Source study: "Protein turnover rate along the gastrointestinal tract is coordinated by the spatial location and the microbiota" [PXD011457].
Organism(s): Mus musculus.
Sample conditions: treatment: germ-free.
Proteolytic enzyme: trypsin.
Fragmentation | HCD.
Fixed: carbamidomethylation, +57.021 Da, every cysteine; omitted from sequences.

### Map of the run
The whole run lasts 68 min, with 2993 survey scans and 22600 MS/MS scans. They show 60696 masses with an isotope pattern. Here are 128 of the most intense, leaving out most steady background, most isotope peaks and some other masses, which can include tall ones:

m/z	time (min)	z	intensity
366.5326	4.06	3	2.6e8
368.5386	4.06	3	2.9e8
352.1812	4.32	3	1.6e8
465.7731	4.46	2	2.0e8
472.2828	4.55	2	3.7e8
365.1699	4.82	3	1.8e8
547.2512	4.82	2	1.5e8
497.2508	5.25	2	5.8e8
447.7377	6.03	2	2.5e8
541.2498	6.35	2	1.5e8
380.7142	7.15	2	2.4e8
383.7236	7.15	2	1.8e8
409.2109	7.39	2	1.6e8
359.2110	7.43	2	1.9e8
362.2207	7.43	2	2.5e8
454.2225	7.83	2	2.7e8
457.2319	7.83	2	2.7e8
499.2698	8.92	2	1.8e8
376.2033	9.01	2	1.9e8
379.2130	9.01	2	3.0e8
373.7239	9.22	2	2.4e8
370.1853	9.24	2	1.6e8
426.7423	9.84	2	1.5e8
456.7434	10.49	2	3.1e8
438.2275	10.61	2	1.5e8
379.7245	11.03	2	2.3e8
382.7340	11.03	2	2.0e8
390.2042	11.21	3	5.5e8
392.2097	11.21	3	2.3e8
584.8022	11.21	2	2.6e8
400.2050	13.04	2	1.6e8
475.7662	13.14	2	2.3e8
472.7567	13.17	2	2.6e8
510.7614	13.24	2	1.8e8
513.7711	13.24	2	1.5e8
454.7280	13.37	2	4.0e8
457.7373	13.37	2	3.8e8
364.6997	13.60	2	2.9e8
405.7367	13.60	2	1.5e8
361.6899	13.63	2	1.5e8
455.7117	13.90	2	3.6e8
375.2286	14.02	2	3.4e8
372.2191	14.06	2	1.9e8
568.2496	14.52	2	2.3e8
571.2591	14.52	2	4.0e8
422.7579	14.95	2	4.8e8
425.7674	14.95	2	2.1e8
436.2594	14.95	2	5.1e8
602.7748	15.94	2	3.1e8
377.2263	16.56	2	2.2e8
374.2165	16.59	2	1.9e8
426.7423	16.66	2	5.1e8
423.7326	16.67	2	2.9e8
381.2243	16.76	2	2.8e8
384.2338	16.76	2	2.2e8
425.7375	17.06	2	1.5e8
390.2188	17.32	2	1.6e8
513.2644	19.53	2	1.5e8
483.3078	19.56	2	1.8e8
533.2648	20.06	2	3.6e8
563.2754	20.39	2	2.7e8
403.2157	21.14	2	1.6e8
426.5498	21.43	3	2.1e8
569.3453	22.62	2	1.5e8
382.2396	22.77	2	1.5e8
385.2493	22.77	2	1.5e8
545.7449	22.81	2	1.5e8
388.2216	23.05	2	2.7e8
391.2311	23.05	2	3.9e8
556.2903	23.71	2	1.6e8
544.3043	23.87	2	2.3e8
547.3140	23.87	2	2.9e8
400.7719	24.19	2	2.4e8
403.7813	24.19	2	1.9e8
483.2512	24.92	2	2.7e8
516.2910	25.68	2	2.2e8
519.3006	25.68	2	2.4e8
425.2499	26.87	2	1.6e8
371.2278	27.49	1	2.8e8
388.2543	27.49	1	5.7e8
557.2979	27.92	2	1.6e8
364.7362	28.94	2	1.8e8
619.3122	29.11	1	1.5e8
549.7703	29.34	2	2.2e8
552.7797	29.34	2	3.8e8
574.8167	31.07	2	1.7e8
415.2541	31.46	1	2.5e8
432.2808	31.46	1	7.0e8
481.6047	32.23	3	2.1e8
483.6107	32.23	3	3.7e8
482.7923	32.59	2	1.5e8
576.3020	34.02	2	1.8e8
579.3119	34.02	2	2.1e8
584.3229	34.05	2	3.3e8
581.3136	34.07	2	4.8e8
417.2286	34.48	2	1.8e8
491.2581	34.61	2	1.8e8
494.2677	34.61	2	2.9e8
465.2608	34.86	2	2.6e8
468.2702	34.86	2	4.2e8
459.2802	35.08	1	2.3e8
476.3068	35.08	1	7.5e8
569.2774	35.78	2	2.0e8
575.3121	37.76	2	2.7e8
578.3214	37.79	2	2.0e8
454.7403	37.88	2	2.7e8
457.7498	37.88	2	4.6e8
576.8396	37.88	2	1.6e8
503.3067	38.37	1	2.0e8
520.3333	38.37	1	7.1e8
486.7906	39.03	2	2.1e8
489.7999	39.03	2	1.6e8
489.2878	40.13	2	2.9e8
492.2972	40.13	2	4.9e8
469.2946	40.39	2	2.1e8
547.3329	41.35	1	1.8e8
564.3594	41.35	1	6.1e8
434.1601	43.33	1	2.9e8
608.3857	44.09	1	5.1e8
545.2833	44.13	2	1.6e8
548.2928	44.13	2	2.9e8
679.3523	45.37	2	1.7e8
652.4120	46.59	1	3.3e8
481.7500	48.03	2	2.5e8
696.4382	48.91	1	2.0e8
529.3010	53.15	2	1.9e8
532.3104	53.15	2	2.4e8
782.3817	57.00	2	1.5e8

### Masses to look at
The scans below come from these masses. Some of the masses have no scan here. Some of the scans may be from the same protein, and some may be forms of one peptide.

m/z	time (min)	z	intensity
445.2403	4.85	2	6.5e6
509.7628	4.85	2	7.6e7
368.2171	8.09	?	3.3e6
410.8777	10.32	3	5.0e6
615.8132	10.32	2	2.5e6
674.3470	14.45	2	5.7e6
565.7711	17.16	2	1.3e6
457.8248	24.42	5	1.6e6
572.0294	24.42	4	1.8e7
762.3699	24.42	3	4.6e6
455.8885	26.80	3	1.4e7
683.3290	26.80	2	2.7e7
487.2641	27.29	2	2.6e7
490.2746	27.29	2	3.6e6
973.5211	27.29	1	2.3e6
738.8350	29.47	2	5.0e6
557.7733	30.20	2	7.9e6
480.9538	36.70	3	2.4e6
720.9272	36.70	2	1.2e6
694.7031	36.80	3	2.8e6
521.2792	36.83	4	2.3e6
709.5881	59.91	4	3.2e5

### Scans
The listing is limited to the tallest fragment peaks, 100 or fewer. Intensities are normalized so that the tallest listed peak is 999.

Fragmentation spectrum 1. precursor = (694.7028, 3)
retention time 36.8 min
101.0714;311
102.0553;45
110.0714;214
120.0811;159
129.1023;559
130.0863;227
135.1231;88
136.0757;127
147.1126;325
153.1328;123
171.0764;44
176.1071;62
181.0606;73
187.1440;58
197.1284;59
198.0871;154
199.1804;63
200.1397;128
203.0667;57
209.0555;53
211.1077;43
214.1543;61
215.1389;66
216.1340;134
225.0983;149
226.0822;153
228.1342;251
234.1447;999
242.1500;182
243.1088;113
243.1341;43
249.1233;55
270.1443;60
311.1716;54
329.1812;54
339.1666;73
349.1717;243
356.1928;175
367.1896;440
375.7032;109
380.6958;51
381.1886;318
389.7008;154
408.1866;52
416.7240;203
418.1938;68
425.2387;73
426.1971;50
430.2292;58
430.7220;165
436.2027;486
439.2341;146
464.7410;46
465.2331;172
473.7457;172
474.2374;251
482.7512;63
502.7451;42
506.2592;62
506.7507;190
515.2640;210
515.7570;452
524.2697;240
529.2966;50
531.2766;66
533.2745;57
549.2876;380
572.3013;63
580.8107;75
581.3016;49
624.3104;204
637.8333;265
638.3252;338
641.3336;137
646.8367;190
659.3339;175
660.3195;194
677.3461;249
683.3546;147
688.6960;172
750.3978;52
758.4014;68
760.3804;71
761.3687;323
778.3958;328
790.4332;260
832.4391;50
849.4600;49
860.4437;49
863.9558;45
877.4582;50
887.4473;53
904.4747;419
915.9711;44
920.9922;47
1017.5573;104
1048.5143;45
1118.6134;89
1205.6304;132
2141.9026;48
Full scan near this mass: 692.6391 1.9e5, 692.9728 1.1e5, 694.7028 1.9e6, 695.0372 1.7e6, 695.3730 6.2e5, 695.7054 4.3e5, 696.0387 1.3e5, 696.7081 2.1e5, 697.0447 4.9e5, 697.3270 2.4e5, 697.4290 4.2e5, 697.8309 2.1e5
Rank 1: QNLERHVSTLNIQLSDSK, near certain
Assigned peaks: 101.0714 [a1], 102.0553 [imm E], 110.0714 [imm H], 129.1023 [y1-H2O], 130.0863 [y1-NH3], 147.1126 [y1], 187.1440 [int(TL-CO)], 197.1284 [int(TL-H2O)], 200.1397 [int(NL-CO)], 203.0667 [int(SD)], 214.1543 [int(IQ-CO)], 215.1389 [int(TL)], 216.1340 [y2-H2O], 225.0983 [b2-H2O], 226.0822 [b2-NH3], 228.1342 [int(NL)], 234.1447 [y2], 242.1500 [int(IQ)], 243.1088 [b2], 243.1341 [int(LE)], 311.1716 [int(TLN-H2O)], 329.1812 [int(TLN)], 339.1666 [b3-NH3], 349.1717 [y3], 356.1928 [b3], 380.6958 [b6-H2O 2+], 381.1886 [b6-NH3 2+], 389.7008 [b6 2+], 418.1938 [y4-H2O], 430.2292 [b7-H2O 2+], 430.7220 [b7-NH3 2+], 436.2027 [y4], 439.2341 [b7 2+], 473.7457 [b8-H2O 2+], 474.2374 [b8-NH3 2+], 482.7512 [b8 2+], 524.2697 [b9-H2O 2+], 531.2766 [y5-H2O], 533.2745 [b9 2+], 549.2876 [y5], 580.8107 [b10-H2O 2+], 581.3016 [b10-NH3 2+], 624.3104 [b5-NH3], 637.8333 [b11-H2O 2+], 638.3252 [b11-NH3 2+], 641.3336 [b5], 646.8367 [b11 2+], 659.3339 [y6-H2O], 660.3195 [y6-NH3], 677.3461 [y6], 688.6960 [precursor-H2O 3+], 750.3978 [a6], 758.4014 [b13-H2O 2+], 760.3804 [b6-H2O], 761.3687 [b6-NH3], 778.3958 [b6], 790.4332 [y7], 860.4437 [b7-NH3], 863.9558 [y15 2+], 877.4582 [b7], 887.4473 [y8-NH3], 904.4747 [y8], 915.9711 [b16-H2O 2+], 1017.5573 [y9], 1048.5143 [b9-NH3], 1118.6134 [y10], 1205.6304 [y11]

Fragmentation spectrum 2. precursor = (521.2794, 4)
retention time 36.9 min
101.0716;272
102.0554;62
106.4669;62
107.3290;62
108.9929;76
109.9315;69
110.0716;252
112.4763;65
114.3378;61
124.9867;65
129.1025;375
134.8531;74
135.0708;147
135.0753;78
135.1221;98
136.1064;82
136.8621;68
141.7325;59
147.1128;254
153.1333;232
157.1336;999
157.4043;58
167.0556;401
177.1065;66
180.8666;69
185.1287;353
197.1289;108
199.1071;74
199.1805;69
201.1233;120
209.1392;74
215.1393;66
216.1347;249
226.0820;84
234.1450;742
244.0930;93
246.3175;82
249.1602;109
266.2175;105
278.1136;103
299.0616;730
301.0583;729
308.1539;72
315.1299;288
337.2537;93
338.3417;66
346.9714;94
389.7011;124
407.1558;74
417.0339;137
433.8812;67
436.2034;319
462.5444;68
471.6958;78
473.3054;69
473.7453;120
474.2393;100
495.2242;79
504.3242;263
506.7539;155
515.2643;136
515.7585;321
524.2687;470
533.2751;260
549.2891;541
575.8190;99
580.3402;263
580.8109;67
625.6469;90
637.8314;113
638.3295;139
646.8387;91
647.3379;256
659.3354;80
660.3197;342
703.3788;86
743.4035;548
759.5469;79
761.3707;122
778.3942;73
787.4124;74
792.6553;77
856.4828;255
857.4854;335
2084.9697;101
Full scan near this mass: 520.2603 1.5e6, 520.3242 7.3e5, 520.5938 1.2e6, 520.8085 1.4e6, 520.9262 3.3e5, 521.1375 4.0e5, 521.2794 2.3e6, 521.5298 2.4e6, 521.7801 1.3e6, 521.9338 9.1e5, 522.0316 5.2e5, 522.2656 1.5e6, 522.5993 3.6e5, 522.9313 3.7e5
Same neutral mass as scan 1, at another charge and at about the same time. Recurring here: that scan's b6, b6 2+, b9 2+, b11 2+, y1, y2, y4 and y5.
Rank 1: QNLERHVSTLNIQLSDSK, very likely
Assigned peaks: 101.0716 [a1], 102.0554 [imm E], 110.0716 [imm H], 129.1025 [y1-H2O], 147.1128 [y1], 216.1347 [y2-H2O], 226.0820 [b2-NH3], 234.1450 [y2], 389.7011 [b6 2+], 436.2034 [y4], 473.7453 [b8-H2O 2+], 474.2393 [b8-NH3 2+], 524.2687 [b9-H2O 2+], 533.2751 [b9 2+], 549.2891 [y5], 580.8109 [b10-H2O 2+], 637.8314 [b11-H2O 2+], 638.3295 [b11-NH3 2+], 646.8387 [b11 2+], 659.3354 [y6-H2O], 660.3197 [y6-NH3], 703.3788 [b12 2+], 761.3707 [b6-NH3], 778.3942 [b6]

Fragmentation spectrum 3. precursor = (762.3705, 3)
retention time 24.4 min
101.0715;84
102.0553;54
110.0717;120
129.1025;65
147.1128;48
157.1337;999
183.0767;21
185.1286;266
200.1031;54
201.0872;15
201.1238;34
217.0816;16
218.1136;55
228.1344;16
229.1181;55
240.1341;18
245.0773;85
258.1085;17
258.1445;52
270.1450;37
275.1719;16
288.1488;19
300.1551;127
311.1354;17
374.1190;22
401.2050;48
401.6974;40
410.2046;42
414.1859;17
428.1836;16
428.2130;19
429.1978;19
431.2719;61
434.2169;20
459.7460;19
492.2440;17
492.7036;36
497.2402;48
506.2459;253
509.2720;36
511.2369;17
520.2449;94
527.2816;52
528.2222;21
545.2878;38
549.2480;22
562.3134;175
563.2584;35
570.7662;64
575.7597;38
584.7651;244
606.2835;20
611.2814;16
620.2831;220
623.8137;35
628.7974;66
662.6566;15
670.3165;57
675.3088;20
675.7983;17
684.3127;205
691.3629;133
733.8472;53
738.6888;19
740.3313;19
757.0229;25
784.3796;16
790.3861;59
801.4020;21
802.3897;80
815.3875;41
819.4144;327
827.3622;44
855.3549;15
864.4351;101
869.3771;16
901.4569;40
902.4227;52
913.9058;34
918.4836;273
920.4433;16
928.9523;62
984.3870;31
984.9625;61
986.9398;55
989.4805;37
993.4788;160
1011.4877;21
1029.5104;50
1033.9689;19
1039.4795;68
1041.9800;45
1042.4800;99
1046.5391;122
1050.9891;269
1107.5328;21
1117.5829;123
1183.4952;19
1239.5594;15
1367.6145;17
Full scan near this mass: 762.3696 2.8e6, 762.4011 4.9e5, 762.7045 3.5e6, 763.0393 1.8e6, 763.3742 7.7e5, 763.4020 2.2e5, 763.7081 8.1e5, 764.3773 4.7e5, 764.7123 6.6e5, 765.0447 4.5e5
Rank 1: ALDEETRSHEAQVQEMRQK, near certain
Assigned peaks: 101.0715 [imm Q], 102.0553 [imm E], 110.0717 [imm H], 129.1025 [y1-H2O], 147.1128 [y1], 157.1337 [a2], 183.0767 [int(EA-H2O)], 185.1286 [b2], 200.1031 [int(AQ)], 201.0872 [int(EA)], 201.1238 [int(LD-CO)], 217.0816 [int(DE-CO)], 228.1344 [int(QV)], 229.1181 [int(LD)], 245.0773 [int(DE)], 258.1085 [int(QE)], 258.1445 [y2-NH3], 275.1719 [y2], 288.1488 [int(MR)], 300.1551 [b3], 374.1190 [int(DEE)], 401.2050 [y6-H2O 2+], 401.6974 [y6-NH3 2+], 428.2130 [int(EAQV)], 429.1978 [b4], 431.2719 [y3], 459.7460 [y7 2+], 511.2369 [b9-H2O 2+], 520.2449 [b9 2+], 545.2878 [y4-NH3], 562.3134 [y4], 575.7597 [b10-H2O 2+], 584.7651 [b10 2+], 611.2814 [b11-H2O 2+], 620.2831 [b11 2+], 623.8137 [y10 2+], 662.6566 [y16 3+], 675.3088 [b12-H2O 2+], 675.7983 [b12-NH3 2+], 684.3127 [b12 2+], 733.8472 [b13 2+], 738.6888 [y18 3+], 801.4020 [y6-H2O], 802.3897 [y6-NH3], 815.3875 [b7], 819.4144 [y6], 864.4351 [y14 2+], 901.4569 [y7-NH3], 902.4227 [b8], 918.4836 [y7], 920.4433 [y15-NH3 2+], 928.9523 [y15 2+], 984.9625 [y16-NH3 2+], 993.4788 [y16 2+], 1011.4877 [a9], 1029.5104 [y8-NH3], 1039.4795 [b9], 1041.9800 [y17-H2O 2+], 1042.4800 [y17-NH3 2+], 1046.5391 [y8], 1050.9891 [y17 2+], 1107.5328 [y18 2+], 1117.5829 [y9], 1239.5594 [b11], 1367.6145 [b12]

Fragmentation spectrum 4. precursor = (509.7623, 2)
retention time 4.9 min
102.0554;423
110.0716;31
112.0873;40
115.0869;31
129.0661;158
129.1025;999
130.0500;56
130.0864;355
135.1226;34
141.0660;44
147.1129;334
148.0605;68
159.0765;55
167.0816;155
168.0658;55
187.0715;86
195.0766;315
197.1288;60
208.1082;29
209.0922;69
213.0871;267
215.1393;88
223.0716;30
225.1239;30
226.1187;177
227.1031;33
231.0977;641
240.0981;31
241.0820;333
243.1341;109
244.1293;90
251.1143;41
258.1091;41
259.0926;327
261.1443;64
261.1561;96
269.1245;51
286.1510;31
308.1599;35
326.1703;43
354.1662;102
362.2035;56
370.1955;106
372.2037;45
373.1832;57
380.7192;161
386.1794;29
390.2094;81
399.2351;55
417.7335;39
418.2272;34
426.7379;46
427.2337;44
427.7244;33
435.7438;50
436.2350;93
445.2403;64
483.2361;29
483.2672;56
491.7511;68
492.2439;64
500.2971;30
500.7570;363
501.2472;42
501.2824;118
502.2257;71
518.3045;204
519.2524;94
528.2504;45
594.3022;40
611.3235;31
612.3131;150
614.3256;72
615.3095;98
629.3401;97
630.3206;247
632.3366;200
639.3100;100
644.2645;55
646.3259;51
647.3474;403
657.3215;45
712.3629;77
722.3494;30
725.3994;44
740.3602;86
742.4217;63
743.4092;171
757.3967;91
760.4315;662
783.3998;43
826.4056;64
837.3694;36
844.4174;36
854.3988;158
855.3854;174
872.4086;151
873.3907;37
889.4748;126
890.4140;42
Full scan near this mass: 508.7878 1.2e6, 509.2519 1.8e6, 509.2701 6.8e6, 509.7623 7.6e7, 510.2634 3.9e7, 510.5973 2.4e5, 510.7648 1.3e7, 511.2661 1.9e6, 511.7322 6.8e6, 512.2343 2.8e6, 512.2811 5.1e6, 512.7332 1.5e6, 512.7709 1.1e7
Rank 1: EELERTNK, near certain
Assigned peaks: 102.0554 [a1], 112.0873 [imm R-NH3], 129.1025 [y1-H2O], 130.0864 [y1-NH3], 147.1129 [y1], 215.1393 [int(EL-CO)], 225.1239 [int(EL-H2O)], 231.0977 [a2], 241.0820 [b2-H2O], 243.1341 [int(EL)], 244.1293 [y2-NH3], 259.0926 [b2], 261.1561 [y2], 286.1510 [int(ER)], 354.1662 [b3-H2O], 362.2035 [y3], 372.2037 [y6-NH3 2+], 380.7192 [y6 2+], 399.2351 [int(LER)], 436.2350 [y7-H2O 2+], 445.2403 [y7 2+], 500.2971 [y4-H2O], 500.7570 [precursor-H2O 2+], 501.2472 [precursor-NH3 2+], 501.2824 [y4-NH3], 518.3045 [y4], 629.3401 [y5-H2O], 630.3206 [y5-NH3], 639.3100 [b5-H2O], 647.3474 [y5], 657.3215 [b5], 740.3602 [b6-H2O], 742.4217 [y6-H2O], 743.4092 [y6-NH3], 760.4315 [y6], 844.4174 [a7], 854.3988 [b7-H2O], 855.3854 [b7-NH3], 872.4086 [b7], 889.4748 [y7]

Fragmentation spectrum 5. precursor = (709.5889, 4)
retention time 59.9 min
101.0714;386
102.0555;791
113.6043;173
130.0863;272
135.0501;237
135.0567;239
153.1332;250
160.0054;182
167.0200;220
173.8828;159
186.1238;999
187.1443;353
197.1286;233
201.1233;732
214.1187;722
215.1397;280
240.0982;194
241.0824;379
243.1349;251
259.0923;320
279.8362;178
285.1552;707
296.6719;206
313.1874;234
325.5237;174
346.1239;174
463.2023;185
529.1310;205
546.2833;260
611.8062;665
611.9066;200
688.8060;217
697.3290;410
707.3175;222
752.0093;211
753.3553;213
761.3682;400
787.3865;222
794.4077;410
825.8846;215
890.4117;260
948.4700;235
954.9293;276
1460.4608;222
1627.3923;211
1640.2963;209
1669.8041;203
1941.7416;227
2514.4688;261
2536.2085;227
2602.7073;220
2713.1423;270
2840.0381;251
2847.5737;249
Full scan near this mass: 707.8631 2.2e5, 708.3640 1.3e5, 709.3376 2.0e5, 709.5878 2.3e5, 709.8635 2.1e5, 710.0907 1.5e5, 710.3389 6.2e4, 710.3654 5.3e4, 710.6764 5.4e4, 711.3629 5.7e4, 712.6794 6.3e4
Rank 1: IAQLEEELEEEQGNMEAMSDRVRK as its M+1 isotope, very likely
Assigned peaks: 101.0714 [imm Q], 102.0555 [imm E], 130.0863 [y1-NH3], 313.1874 [b3], 546.2833 [y9 2+], 611.8062 [y10 2+], 697.3290 [y12 2+], 761.3682 [y13 2+], 825.8846 [y14 2+], 890.4117 [y15 2+], 954.9293 [y16 2+]

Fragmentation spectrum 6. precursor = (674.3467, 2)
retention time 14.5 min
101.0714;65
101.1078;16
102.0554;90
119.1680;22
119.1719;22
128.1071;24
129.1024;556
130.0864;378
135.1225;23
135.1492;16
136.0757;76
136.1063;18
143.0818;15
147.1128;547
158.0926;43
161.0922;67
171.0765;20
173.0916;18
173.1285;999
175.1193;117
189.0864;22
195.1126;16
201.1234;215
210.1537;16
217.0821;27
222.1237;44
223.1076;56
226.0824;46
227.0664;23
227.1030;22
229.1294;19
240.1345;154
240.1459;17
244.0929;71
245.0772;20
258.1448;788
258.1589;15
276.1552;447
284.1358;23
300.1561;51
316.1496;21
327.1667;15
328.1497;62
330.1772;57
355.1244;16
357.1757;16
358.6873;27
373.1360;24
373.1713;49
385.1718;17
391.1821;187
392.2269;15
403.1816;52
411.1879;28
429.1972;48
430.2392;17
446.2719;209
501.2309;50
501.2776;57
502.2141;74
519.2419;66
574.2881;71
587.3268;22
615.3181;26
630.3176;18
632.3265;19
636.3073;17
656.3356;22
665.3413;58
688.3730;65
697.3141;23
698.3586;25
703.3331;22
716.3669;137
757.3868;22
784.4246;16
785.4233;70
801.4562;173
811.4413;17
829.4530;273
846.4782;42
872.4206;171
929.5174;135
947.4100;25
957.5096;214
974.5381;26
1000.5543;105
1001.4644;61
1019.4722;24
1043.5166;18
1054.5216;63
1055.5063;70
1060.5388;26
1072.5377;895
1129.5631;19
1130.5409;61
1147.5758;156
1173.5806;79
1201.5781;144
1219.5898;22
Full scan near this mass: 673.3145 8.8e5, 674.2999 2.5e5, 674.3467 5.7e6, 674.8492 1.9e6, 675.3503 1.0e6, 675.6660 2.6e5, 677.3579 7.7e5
Rank 1: SLSGRNTLQDEK, near certain
Assigned peaks: 101.0714 [imm Q], 101.1078 [imm K], 102.0554 [imm E], 129.1024 [y1-H2O], 130.0864 [y1-NH3], 147.1128 [y1], 173.1285 [a2], 201.1234 [b2], 217.0821 [int(DE-CO)], 227.0664 [int(DE-H2O)], 244.0929 [int(QD)], 245.0772 [int(DE)], 258.1448 [y2-H2O], 276.1552 [y2], 327.1667 [b4-H2O], 355.1244 [int(QDE-H2O)], 357.1757 [int(LQD)], 358.6873 [b7 2+], 373.1360 [int(QDE)], 373.1713 [y3-H2O], 391.1821 [y3], 501.2309 [y4-H2O], 501.2776 [b5], 502.2141 [y4-NH3], 519.2419 [y4], 574.2881 [y10 2+], 587.3268 [a6], 615.3181 [b6], 632.3265 [y5], 665.3413 [precursor-H2O 2+], 688.3730 [a7], 698.3586 [b7-H2O], 716.3669 [b7], 801.4562 [a8], 811.4413 [b8-H2O], 829.4530 [b8], 929.5174 [a9], 957.5096 [b9], 1043.5166 [y9-NH3], 1054.5216 [b10-H2O], 1055.5063 [b10-NH3], 1060.5388 [y9], 1072.5377 [b10], 1129.5631 [y10-H2O], 1130.5409 [y10-NH3], 1147.5758 [y10], 1173.5806 [a11], 1201.5781 [b11]

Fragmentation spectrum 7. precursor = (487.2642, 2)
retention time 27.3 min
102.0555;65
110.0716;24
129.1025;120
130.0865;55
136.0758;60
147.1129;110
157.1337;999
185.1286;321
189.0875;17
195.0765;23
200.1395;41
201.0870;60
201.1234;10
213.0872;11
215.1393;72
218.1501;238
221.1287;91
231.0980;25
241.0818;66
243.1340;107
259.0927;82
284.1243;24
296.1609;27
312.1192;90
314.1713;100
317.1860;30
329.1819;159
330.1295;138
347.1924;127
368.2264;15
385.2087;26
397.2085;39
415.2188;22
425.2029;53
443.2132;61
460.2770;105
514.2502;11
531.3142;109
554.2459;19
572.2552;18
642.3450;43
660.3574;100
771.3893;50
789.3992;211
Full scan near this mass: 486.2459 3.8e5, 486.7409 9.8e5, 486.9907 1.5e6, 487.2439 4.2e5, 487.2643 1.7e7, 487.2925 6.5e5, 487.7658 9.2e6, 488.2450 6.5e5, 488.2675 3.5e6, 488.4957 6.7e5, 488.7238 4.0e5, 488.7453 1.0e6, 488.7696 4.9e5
Rank 1: ALEEALEAK, near certain
Assigned peaks: 102.0555 [imm E], 129.1025 [y1-H2O], 130.0865 [y1-NH3], 147.1129 [y1], 157.1337 [a2], 185.1286 [b2], 200.1395 [y2-H2O], 201.0870 [int(EA)], 201.1234 [y2-NH3], 215.1393 [int(LE-CO)], 218.1501 [y2], 231.0980 [int(EE-CO)], 241.0818 [int(EE-H2O)], 243.1340 [int(LE)], 259.0927 [int(EE)], 296.1609 [b3-H2O], 312.1192 [int(EEA-H2O)], 314.1713 [b3], 329.1819 [y3-H2O], 330.1295 [int(EEA)], 347.1924 [y3], 385.2087 [int(ALEA)], 415.2188 [a4], 425.2029 [b4-H2O], 443.2132 [b4], 460.2770 [y4], 514.2502 [b5], 531.3142 [y5], 642.3450 [y6-H2O], 660.3574 [y6], 771.3893 [y7-H2O], 789.3992 [y7]

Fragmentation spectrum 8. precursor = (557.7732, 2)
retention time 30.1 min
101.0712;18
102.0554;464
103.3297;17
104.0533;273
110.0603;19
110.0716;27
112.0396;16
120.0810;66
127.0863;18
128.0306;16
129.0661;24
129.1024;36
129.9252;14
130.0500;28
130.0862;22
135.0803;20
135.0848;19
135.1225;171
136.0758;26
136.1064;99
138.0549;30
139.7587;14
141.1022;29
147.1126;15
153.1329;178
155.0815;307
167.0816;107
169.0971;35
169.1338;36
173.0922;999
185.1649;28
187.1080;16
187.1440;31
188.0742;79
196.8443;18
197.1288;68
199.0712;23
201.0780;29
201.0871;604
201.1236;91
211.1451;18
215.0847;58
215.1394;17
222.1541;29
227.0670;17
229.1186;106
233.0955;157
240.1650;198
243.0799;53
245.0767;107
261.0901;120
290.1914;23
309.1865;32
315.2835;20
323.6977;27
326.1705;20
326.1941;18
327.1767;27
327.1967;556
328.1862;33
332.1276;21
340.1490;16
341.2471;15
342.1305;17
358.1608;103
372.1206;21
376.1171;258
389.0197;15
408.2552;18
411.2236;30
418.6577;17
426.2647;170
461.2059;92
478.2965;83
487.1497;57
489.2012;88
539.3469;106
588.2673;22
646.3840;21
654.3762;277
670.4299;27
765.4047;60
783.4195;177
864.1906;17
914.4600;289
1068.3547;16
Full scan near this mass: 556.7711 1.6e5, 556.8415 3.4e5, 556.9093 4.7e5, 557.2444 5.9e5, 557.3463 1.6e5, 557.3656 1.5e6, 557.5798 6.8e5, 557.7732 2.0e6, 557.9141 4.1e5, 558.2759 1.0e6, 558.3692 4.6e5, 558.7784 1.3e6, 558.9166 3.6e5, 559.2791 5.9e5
Rank 1: AEMEDLVSSK[+6.0201], near certain
Assigned peaks: 102.0554 [imm E], 104.0533 [imm M], 135.1225 [y1-H2O], 136.1064 [y1-NH3], 153.1329 [y1], 169.0971 [int(VS-H2O)], 173.0922 [a2], 187.1080 [int(VS)], 201.0871 [b2], 201.1236 [int(DL-CO)], 222.1541 [y2-H2O], 227.0670 [int(ED-H2O)], 229.1186 [int(DL)], 233.0955 [int(EM-CO)], 240.1650 [y2], 243.0799 [int(EM-H2O)], 245.0767 [int(ED)], 261.0901 [int(EM)], 309.1865 [y3-H2O], 327.1967 [y3], 328.1862 [int(DLV)], 332.1276 [b3], 340.1490 [int(EDL-H2O)], 358.1608 [int(EDL)], 376.1171 [int(MED)], 408.2552 [y4-H2O], 426.2647 [y4], 489.2012 [int(MEDL)], 539.3469 [y5], 654.3762 [y6], 765.4047 [y7-H2O], 783.4195 [y7], 914.4600 [y8]

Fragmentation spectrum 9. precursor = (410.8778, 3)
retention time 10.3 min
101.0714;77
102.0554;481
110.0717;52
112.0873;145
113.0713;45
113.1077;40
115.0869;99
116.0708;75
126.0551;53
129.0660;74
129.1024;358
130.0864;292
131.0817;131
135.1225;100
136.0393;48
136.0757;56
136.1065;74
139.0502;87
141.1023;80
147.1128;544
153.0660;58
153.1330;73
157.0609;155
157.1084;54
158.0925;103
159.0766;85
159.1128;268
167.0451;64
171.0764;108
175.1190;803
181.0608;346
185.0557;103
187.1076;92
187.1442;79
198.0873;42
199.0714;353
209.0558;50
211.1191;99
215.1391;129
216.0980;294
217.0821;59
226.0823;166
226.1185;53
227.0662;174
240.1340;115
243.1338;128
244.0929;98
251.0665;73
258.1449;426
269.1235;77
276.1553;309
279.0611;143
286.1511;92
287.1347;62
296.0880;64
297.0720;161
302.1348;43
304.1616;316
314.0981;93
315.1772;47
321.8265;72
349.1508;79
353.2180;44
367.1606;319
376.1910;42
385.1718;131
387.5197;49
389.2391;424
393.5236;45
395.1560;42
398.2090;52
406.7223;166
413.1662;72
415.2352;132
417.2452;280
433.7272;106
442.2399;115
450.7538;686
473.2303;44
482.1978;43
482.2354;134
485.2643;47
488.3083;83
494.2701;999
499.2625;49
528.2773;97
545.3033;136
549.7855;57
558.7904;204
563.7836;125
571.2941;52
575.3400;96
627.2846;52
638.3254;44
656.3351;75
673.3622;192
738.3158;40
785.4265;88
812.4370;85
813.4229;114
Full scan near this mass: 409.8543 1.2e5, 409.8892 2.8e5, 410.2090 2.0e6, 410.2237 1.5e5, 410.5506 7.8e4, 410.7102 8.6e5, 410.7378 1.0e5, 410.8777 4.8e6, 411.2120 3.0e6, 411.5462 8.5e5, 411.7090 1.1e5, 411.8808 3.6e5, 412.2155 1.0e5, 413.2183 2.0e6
Rank 1: NESARQQLER, near certain
Assigned peaks: 101.0714 [imm Q], 102.0554 [imm E], 112.0873 [imm R-NH3], 157.1084 [y1-H2O], 158.0925 [y1-NH3], 175.1190 [y1], 216.0980 [a2], 226.0823 [b2-H2O], 227.0662 [b2-NH3], 244.0929 [b2], 286.1511 [y2-H2O], 287.1347 [y2-NH3], 304.1616 [y2], 314.0981 [b3-NH3], 315.1772 [int(SAR)], 406.7223 [y6-NH3 2+], 415.2352 [y6 2+], 417.2452 [y3], 442.2399 [y7-NH3 2+], 450.7538 [y7 2+], 485.2643 [y8-H2O 2+], 494.2701 [y8 2+], 528.2773 [y4-NH3], 545.3033 [y4], 549.7855 [y9-H2O 2+], 558.7904 [y9 2+], 656.3351 [y5-NH3], 673.3622 [y5], 812.4370 [y6-NH3]

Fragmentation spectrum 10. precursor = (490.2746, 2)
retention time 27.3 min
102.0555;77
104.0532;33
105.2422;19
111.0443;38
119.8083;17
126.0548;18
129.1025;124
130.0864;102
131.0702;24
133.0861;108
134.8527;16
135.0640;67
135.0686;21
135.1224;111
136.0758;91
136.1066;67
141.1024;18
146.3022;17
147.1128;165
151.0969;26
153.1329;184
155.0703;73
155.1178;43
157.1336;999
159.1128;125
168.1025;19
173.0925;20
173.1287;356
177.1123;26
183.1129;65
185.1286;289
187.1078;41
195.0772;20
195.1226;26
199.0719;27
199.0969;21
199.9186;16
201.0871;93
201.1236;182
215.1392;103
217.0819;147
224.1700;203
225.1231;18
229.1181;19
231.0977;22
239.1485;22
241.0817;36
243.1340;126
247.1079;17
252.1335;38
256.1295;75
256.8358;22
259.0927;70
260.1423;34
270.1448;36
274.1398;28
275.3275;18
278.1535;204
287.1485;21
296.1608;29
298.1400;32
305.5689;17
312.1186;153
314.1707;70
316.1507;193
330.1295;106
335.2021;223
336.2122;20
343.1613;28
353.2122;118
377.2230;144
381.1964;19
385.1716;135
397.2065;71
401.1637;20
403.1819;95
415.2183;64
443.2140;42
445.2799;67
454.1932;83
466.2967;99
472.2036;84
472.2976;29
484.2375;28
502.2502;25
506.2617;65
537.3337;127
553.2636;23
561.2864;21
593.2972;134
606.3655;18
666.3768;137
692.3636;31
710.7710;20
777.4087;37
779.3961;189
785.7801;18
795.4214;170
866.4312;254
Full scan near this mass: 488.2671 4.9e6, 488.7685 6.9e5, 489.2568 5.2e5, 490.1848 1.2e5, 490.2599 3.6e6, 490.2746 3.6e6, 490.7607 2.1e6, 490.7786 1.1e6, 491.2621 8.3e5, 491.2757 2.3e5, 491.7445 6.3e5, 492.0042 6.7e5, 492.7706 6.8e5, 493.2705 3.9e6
Relative to scan 7, this peptide measures about 6.02 Da heavier. Shared peaks include that scan's b2, b3 and b4. Shifted by that mass: that scan's y1 to 153.1329, y2 to 224.1700, y3 to 353.2122, y4 to 466.2967, y5 to 537.3337.
Rank 1: ALEEALEAK[+6.0201], near certain
Assigned peaks: 102.0555 [imm E], 135.1224 [y1-H2O], 136.1066 [y1-NH3], 153.1329 [y1], 157.1336 [a2], 185.1286 [b2], 224.1700 [y2], 296.1608 [b3-H2O], 312.1186 [int(EEA-H2O)], 314.1707 [b3], 330.1295 [int(EEA)], 335.2021 [y3-H2O], 353.2122 [y3], 415.2183 [a4], 443.2140 [b4], 466.2967 [y4], 537.3337 [y5], 666.3768 [y6], 777.4087 [y7-H2O], 795.4214 [y7]

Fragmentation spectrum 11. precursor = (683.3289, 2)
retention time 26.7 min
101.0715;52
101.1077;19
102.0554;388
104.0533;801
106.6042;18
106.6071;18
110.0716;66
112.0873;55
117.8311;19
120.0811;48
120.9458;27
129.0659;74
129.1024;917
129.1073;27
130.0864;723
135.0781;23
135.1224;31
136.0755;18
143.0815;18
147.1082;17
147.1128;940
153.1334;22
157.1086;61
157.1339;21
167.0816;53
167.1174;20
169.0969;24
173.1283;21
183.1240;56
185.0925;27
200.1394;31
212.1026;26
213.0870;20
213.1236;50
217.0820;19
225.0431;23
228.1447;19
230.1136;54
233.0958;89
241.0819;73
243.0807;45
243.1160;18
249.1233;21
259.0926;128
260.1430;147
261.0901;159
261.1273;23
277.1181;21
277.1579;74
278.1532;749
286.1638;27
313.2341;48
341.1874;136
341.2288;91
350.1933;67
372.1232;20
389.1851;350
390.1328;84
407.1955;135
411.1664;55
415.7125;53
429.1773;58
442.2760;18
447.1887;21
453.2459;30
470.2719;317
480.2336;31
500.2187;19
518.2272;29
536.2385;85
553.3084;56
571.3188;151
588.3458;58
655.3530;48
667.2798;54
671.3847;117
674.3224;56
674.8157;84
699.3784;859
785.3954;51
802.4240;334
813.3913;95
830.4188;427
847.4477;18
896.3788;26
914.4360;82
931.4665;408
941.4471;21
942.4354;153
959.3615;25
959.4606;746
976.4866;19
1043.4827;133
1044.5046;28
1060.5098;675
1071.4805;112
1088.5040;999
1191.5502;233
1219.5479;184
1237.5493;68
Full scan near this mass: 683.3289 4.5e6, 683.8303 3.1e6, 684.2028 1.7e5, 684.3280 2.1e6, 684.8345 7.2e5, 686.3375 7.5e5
Rank 1: RALETQMEEMK, near certain
Assigned peaks: 101.0715 [imm Q], 101.1077 [imm K], 102.0554 [imm E], 104.0533 [imm M], 112.0873 [imm R-NH3], 129.1024 [y1-H2O], 130.0864 [y1-NH3], 147.1128 [y1], 212.1026 [int(TQ-H2O)], 228.1447 [b2], 230.1136 [int(TQ)], 233.0958 [int(ME-CO)], 241.0819 [int(EE-H2O)], 243.0807 [int(ME-H2O)], 259.0926 [int(EE)], 260.1430 [y2-H2O], 261.0901 [int(ME)], 261.1273 [y2-NH3], 277.1579 [b5-H2O 2+], 278.1532 [y2], 286.1638 [b5 2+], 313.2341 [a3], 341.1874 [b6-H2O 2+], 341.2288 [b3], 350.1933 [b6 2+], 372.1232 [int(MEE-H2O)], 389.1851 [y3-H2O], 390.1328 [int(MEE)], 407.1955 [y3], 415.7125 [b7 2+], 442.2760 [a4], 453.2459 [b4-NH3], 470.2719 [b4], 480.2336 [b8 2+], 518.2272 [y4-H2O], 536.2385 [y4], 553.3084 [b5-H2O], 571.3188 [b5], 667.2798 [y5], 671.3847 [a6], 674.3224 [precursor-H2O 2+], 674.8157 [precursor-NH3 2+], 699.3784 [b6], 802.4240 [a7], 813.3913 [b7-NH3], 830.4188 [b7], 896.3788 [y7], 931.4665 [a8], 941.4471 [b8-H2O], 942.4354 [b8-NH3], 959.4606 [b8], 1060.5098 [a9], 1071.4805 [b9-NH3], 1088.5040 [b9], 1191.5502 [a10], 1219.5479 [b10]

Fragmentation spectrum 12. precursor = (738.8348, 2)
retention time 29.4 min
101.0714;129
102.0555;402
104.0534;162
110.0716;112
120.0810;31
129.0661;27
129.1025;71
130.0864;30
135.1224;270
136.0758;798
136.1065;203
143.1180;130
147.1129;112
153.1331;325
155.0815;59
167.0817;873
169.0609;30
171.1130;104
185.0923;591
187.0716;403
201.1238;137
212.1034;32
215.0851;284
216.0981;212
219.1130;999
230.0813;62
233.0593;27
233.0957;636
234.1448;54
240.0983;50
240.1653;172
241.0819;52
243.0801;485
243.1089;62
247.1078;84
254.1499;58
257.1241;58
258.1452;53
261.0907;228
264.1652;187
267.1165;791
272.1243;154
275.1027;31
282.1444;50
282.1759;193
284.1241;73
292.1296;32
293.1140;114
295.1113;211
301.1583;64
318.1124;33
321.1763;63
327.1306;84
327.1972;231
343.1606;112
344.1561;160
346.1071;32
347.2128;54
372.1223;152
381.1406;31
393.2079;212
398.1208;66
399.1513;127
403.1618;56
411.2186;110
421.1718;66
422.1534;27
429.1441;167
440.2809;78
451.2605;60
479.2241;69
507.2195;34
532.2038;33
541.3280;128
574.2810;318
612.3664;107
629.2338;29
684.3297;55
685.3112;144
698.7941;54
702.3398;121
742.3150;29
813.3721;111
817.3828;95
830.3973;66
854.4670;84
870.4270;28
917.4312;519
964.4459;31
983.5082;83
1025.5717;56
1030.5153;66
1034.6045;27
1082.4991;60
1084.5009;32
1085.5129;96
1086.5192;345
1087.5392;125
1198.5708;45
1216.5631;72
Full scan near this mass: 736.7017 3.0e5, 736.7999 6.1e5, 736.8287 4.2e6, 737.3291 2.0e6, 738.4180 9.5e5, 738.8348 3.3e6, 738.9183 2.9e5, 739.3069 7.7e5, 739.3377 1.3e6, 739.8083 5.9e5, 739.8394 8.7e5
Rank 1: EMEGLSQQYEEK[+6.0201], near certain
Assigned peaks: 101.0714 [imm Q], 102.0555 [a1], 104.0534 [imm M], 135.1224 [y1-H2O], 136.0758 [imm Y], 136.1065 [y1-NH3], 153.1331 [y1], 233.0957 [a2], 243.0801 [b2-H2O], 258.1452 [int(GLS)], 261.0907 [b2], 264.1652 [y2-H2O], 282.1759 [y2], 318.1124 [int(MEG)], 344.1561 [int(SQQ)], 372.1223 [b3-H2O], 393.2079 [y3-H2O], 403.1618 [int(QYE-H2O)], 411.2186 [y3], 421.1718 [int(QYE)], 422.1534 [int(YEE)], 429.1441 [b4-H2O], 507.2195 [int(SQQY)], 574.2810 [y4], 684.3297 [y5-H2O], 685.3112 [y5-NH3], 702.3398 [y5], 813.3721 [y6-NH3], 830.3973 [y6], 917.4312 [y7], 1030.5153 [y8], 1087.5392 [y9], 1198.5708 [y10-H2O]

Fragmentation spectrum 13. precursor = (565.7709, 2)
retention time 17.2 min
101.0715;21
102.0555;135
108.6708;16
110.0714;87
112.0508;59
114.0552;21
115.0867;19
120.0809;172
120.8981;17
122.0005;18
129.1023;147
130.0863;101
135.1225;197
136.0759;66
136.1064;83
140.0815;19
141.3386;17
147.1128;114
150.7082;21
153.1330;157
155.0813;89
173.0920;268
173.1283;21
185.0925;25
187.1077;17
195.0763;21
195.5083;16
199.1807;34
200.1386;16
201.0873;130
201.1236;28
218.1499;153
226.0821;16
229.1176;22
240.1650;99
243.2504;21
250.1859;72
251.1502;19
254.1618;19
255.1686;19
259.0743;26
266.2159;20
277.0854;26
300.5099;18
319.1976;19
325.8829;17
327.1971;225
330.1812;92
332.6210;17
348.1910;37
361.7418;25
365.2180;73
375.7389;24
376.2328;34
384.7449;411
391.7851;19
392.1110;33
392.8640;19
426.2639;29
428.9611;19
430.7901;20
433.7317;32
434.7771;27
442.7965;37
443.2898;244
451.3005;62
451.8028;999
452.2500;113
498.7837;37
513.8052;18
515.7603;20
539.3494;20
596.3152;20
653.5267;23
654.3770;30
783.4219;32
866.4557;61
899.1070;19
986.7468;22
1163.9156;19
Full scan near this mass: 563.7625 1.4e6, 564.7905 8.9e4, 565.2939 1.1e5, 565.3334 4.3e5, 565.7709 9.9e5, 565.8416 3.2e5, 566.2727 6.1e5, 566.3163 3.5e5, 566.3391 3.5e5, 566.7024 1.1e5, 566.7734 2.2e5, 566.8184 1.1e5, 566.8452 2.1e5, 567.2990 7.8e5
Relative to scan 8, this peptide measures about 16.00 Da heavier. Shared peaks include scan 8's b2, y1, y2, y3, y4, y5, y6 and y7.
Rank 1: AEM[+15.9949]EDLVSSK[+6.0201], near certain
Assigned peaks: 102.0555 [imm E], 135.1225 [y1-H2O], 136.1064 [y1-NH3], 153.1330 [y1], 173.0920 [a2], 201.0873 [b2], 240.1650 [y2], 327.1971 [y3], 426.2639 [y4], 539.3494 [y5], 654.3770 [y6], 783.4219 [y7], 866.4557 [y8-CH4SO]

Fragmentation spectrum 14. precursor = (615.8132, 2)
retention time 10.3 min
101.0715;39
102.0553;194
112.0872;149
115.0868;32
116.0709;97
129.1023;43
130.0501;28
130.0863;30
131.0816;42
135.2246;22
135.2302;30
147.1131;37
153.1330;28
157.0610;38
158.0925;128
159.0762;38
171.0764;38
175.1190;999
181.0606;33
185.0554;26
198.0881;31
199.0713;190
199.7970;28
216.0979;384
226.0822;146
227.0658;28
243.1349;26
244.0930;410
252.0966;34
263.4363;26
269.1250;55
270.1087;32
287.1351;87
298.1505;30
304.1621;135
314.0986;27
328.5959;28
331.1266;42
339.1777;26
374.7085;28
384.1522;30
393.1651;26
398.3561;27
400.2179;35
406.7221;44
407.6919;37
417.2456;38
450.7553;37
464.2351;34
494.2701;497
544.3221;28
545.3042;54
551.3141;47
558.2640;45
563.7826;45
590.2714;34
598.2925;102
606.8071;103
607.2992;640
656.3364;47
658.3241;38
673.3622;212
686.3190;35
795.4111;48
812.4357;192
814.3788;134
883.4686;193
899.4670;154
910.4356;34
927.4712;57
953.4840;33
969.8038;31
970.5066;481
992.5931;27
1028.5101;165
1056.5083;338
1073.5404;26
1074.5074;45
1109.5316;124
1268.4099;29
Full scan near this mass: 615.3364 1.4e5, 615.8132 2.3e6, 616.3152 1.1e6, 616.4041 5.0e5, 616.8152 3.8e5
Same neutral mass as scan 9, in a different charge state and at about the same time. Recurring here: scan 9's b2, y1, y2, y3, y4, y5, y7 2+ and y8 2+.
Rank 1: NESARQQLER, near certain
Assigned peaks: 101.0715 [imm Q], 102.0553 [imm E], 112.0872 [imm R-NH3], 131.0816 [int(SA-CO)], 158.0925 [y1-NH3], 159.0762 [int(SA)], 175.1190 [y1], 216.0979 [a2], 226.0822 [b2-H2O], 227.0658 [b2-NH3], 243.1349 [int(LE)], 244.0930 [b2], 287.1351 [y2-NH3], 304.1621 [y2], 314.0986 [b3-NH3], 331.1266 [b3], 384.1522 [b4-H2O], 400.2179 [y3-NH3], 406.7221 [y6-NH3 2+], 407.6919 [b7 2+], 417.2456 [y3], 450.7553 [y7 2+], 464.2351 [b8 2+], 494.2701 [y8 2+], 545.3042 [y4], 558.2640 [b5], 606.8071 [precursor-H2O 2+], 607.2992 [precursor-NH3 2+], 656.3364 [y5-NH3], 658.3241 [a6], 673.3622 [y5], 686.3190 [b6], 812.4357 [y6-NH3], 814.3788 [b7], 883.4686 [y7-NH3], 899.4670 [a8], 910.4356 [b8-NH3], 927.4712 [b8], 970.5066 [y8-NH3], 1028.5101 [a9], 1056.5083 [b9]

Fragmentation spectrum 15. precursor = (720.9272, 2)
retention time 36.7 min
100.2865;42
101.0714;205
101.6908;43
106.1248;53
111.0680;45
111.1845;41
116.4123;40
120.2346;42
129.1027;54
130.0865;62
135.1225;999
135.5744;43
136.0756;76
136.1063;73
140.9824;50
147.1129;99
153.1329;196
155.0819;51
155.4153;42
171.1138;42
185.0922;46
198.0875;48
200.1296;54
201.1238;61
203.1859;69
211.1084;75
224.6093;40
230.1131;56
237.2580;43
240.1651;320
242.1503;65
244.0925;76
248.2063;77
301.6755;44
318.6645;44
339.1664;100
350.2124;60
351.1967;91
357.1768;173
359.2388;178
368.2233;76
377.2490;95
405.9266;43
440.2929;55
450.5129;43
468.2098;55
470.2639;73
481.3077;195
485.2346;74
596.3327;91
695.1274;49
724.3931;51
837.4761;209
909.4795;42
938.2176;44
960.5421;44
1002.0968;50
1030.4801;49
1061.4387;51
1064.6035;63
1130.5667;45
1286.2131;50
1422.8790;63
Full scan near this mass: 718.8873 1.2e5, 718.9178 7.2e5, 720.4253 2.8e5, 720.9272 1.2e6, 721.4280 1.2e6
Rank 1: K[+6.0201]LEVQLQDLQSK[+6.0201], near certain
Assigned peaks: 101.0714 [imm Q], 135.1225 [y1-H2O], 136.1063 [y1-NH3], 153.1329 [y1], 240.1651 [y2], 248.2063 [b2], 339.1664 [int(EVQ-H2O)], 350.2124 [y3-H2O], 351.1967 [y3-NH3], 357.1768 [int(EVQ)], 368.2233 [y3], 377.2490 [b3], 470.2639 [int(LEVQ)], 481.3077 [y4], 485.2346 [int(QLQD)], 596.3327 [y5], 724.3931 [y6], 837.4761 [y7], 960.5421 [b8], 1064.6035 [y9]

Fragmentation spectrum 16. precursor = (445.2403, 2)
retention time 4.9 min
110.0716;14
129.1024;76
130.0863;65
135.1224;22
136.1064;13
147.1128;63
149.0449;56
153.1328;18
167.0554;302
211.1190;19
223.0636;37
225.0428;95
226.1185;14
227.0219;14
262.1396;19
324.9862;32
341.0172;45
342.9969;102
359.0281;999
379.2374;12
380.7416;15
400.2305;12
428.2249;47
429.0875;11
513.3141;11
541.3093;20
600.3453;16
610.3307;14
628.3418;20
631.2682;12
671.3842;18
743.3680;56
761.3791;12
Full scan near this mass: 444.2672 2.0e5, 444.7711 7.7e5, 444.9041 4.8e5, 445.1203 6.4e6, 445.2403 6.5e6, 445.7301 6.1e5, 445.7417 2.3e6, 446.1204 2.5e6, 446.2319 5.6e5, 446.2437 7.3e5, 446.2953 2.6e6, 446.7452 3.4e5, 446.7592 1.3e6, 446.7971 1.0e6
Rank 1: ARAELSDK, very likely
Assigned peaks: 129.1024 [y1-H2O], 130.0863 [y1-NH3], 147.1128 [y1], 211.1190 [b2-NH3], 262.1396 [y2], 400.2305 [a4], 428.2249 [b4], 513.3141 [a5], 541.3093 [b5], 600.3453 [a6], 610.3307 [b6-H2O], 628.3418 [b6], 743.3680 [b7]

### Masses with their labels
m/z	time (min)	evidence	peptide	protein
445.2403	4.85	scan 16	ARAELSDK	Myh11
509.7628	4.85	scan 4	EELERTNK	Myh11 (or a close relative)
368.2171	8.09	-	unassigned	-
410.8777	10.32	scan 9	NESARQQLER	Myh11
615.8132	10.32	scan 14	NESARQQLER	Myh11
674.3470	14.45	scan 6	SLSGRNTLQDEK	Myh11
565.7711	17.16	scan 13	AEM[+15.9949]EDLVSSK[+6.0201]	Myh11
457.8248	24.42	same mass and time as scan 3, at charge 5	ALDEETRSHEAQVQEMRQK	Myh11
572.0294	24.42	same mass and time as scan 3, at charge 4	ALDEETRSHEAQVQEMRQK	Myh11
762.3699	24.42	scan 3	ALDEETRSHEAQVQEMRQK	Myh11
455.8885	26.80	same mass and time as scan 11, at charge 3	RALETQMEEMK	Myh11
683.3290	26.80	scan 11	RALETQMEEMK	Myh11
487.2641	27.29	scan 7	ALEEALEAK	Myh11 (or a close relative)
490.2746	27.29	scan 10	ALEEALEAK[+6.0201]	Myh11 (or a close relative)
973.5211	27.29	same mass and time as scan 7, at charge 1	ALEEALEAK	Myh11 (or a close relative)
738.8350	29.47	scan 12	EMEGLSQQYEEK[+6.0201]	Myh11
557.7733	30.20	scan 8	AEMEDLVSSK[+6.0201]	Myh11
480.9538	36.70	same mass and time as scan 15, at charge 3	K[+6.0201]LEVQLQDLQSK[+6.0201]	Myh11
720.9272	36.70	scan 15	K[+6.0201]LEVQLQDLQSK[+6.0201]	Myh11
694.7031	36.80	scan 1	QNLERHVSTLNIQLSDSK	Myh11
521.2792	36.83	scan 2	QNLERHVSTLNIQLSDSK	Myh11
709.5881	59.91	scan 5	IAQLEEELEEEQGNMEAMSDRVRK as its M+1 isotope	Myh11

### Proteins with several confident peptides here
- Scans 1, 2, 3, 4, 5, 6, 7, 8, 9, 10, 11, 12, 13, 14, 15 and 16: 12 peptides of Myosin-11 (Myh11, O08638). These scans cover residues 1182-1200, 1256-1267, 1274-1281, 1360-1377, 1400-1411, 1491-1507, 1511-1520, 1535-1545, 1720-1731, 1738-1761 and 1783-1792 of its 1972 residues. 2 of the peptides could also come from a close relative.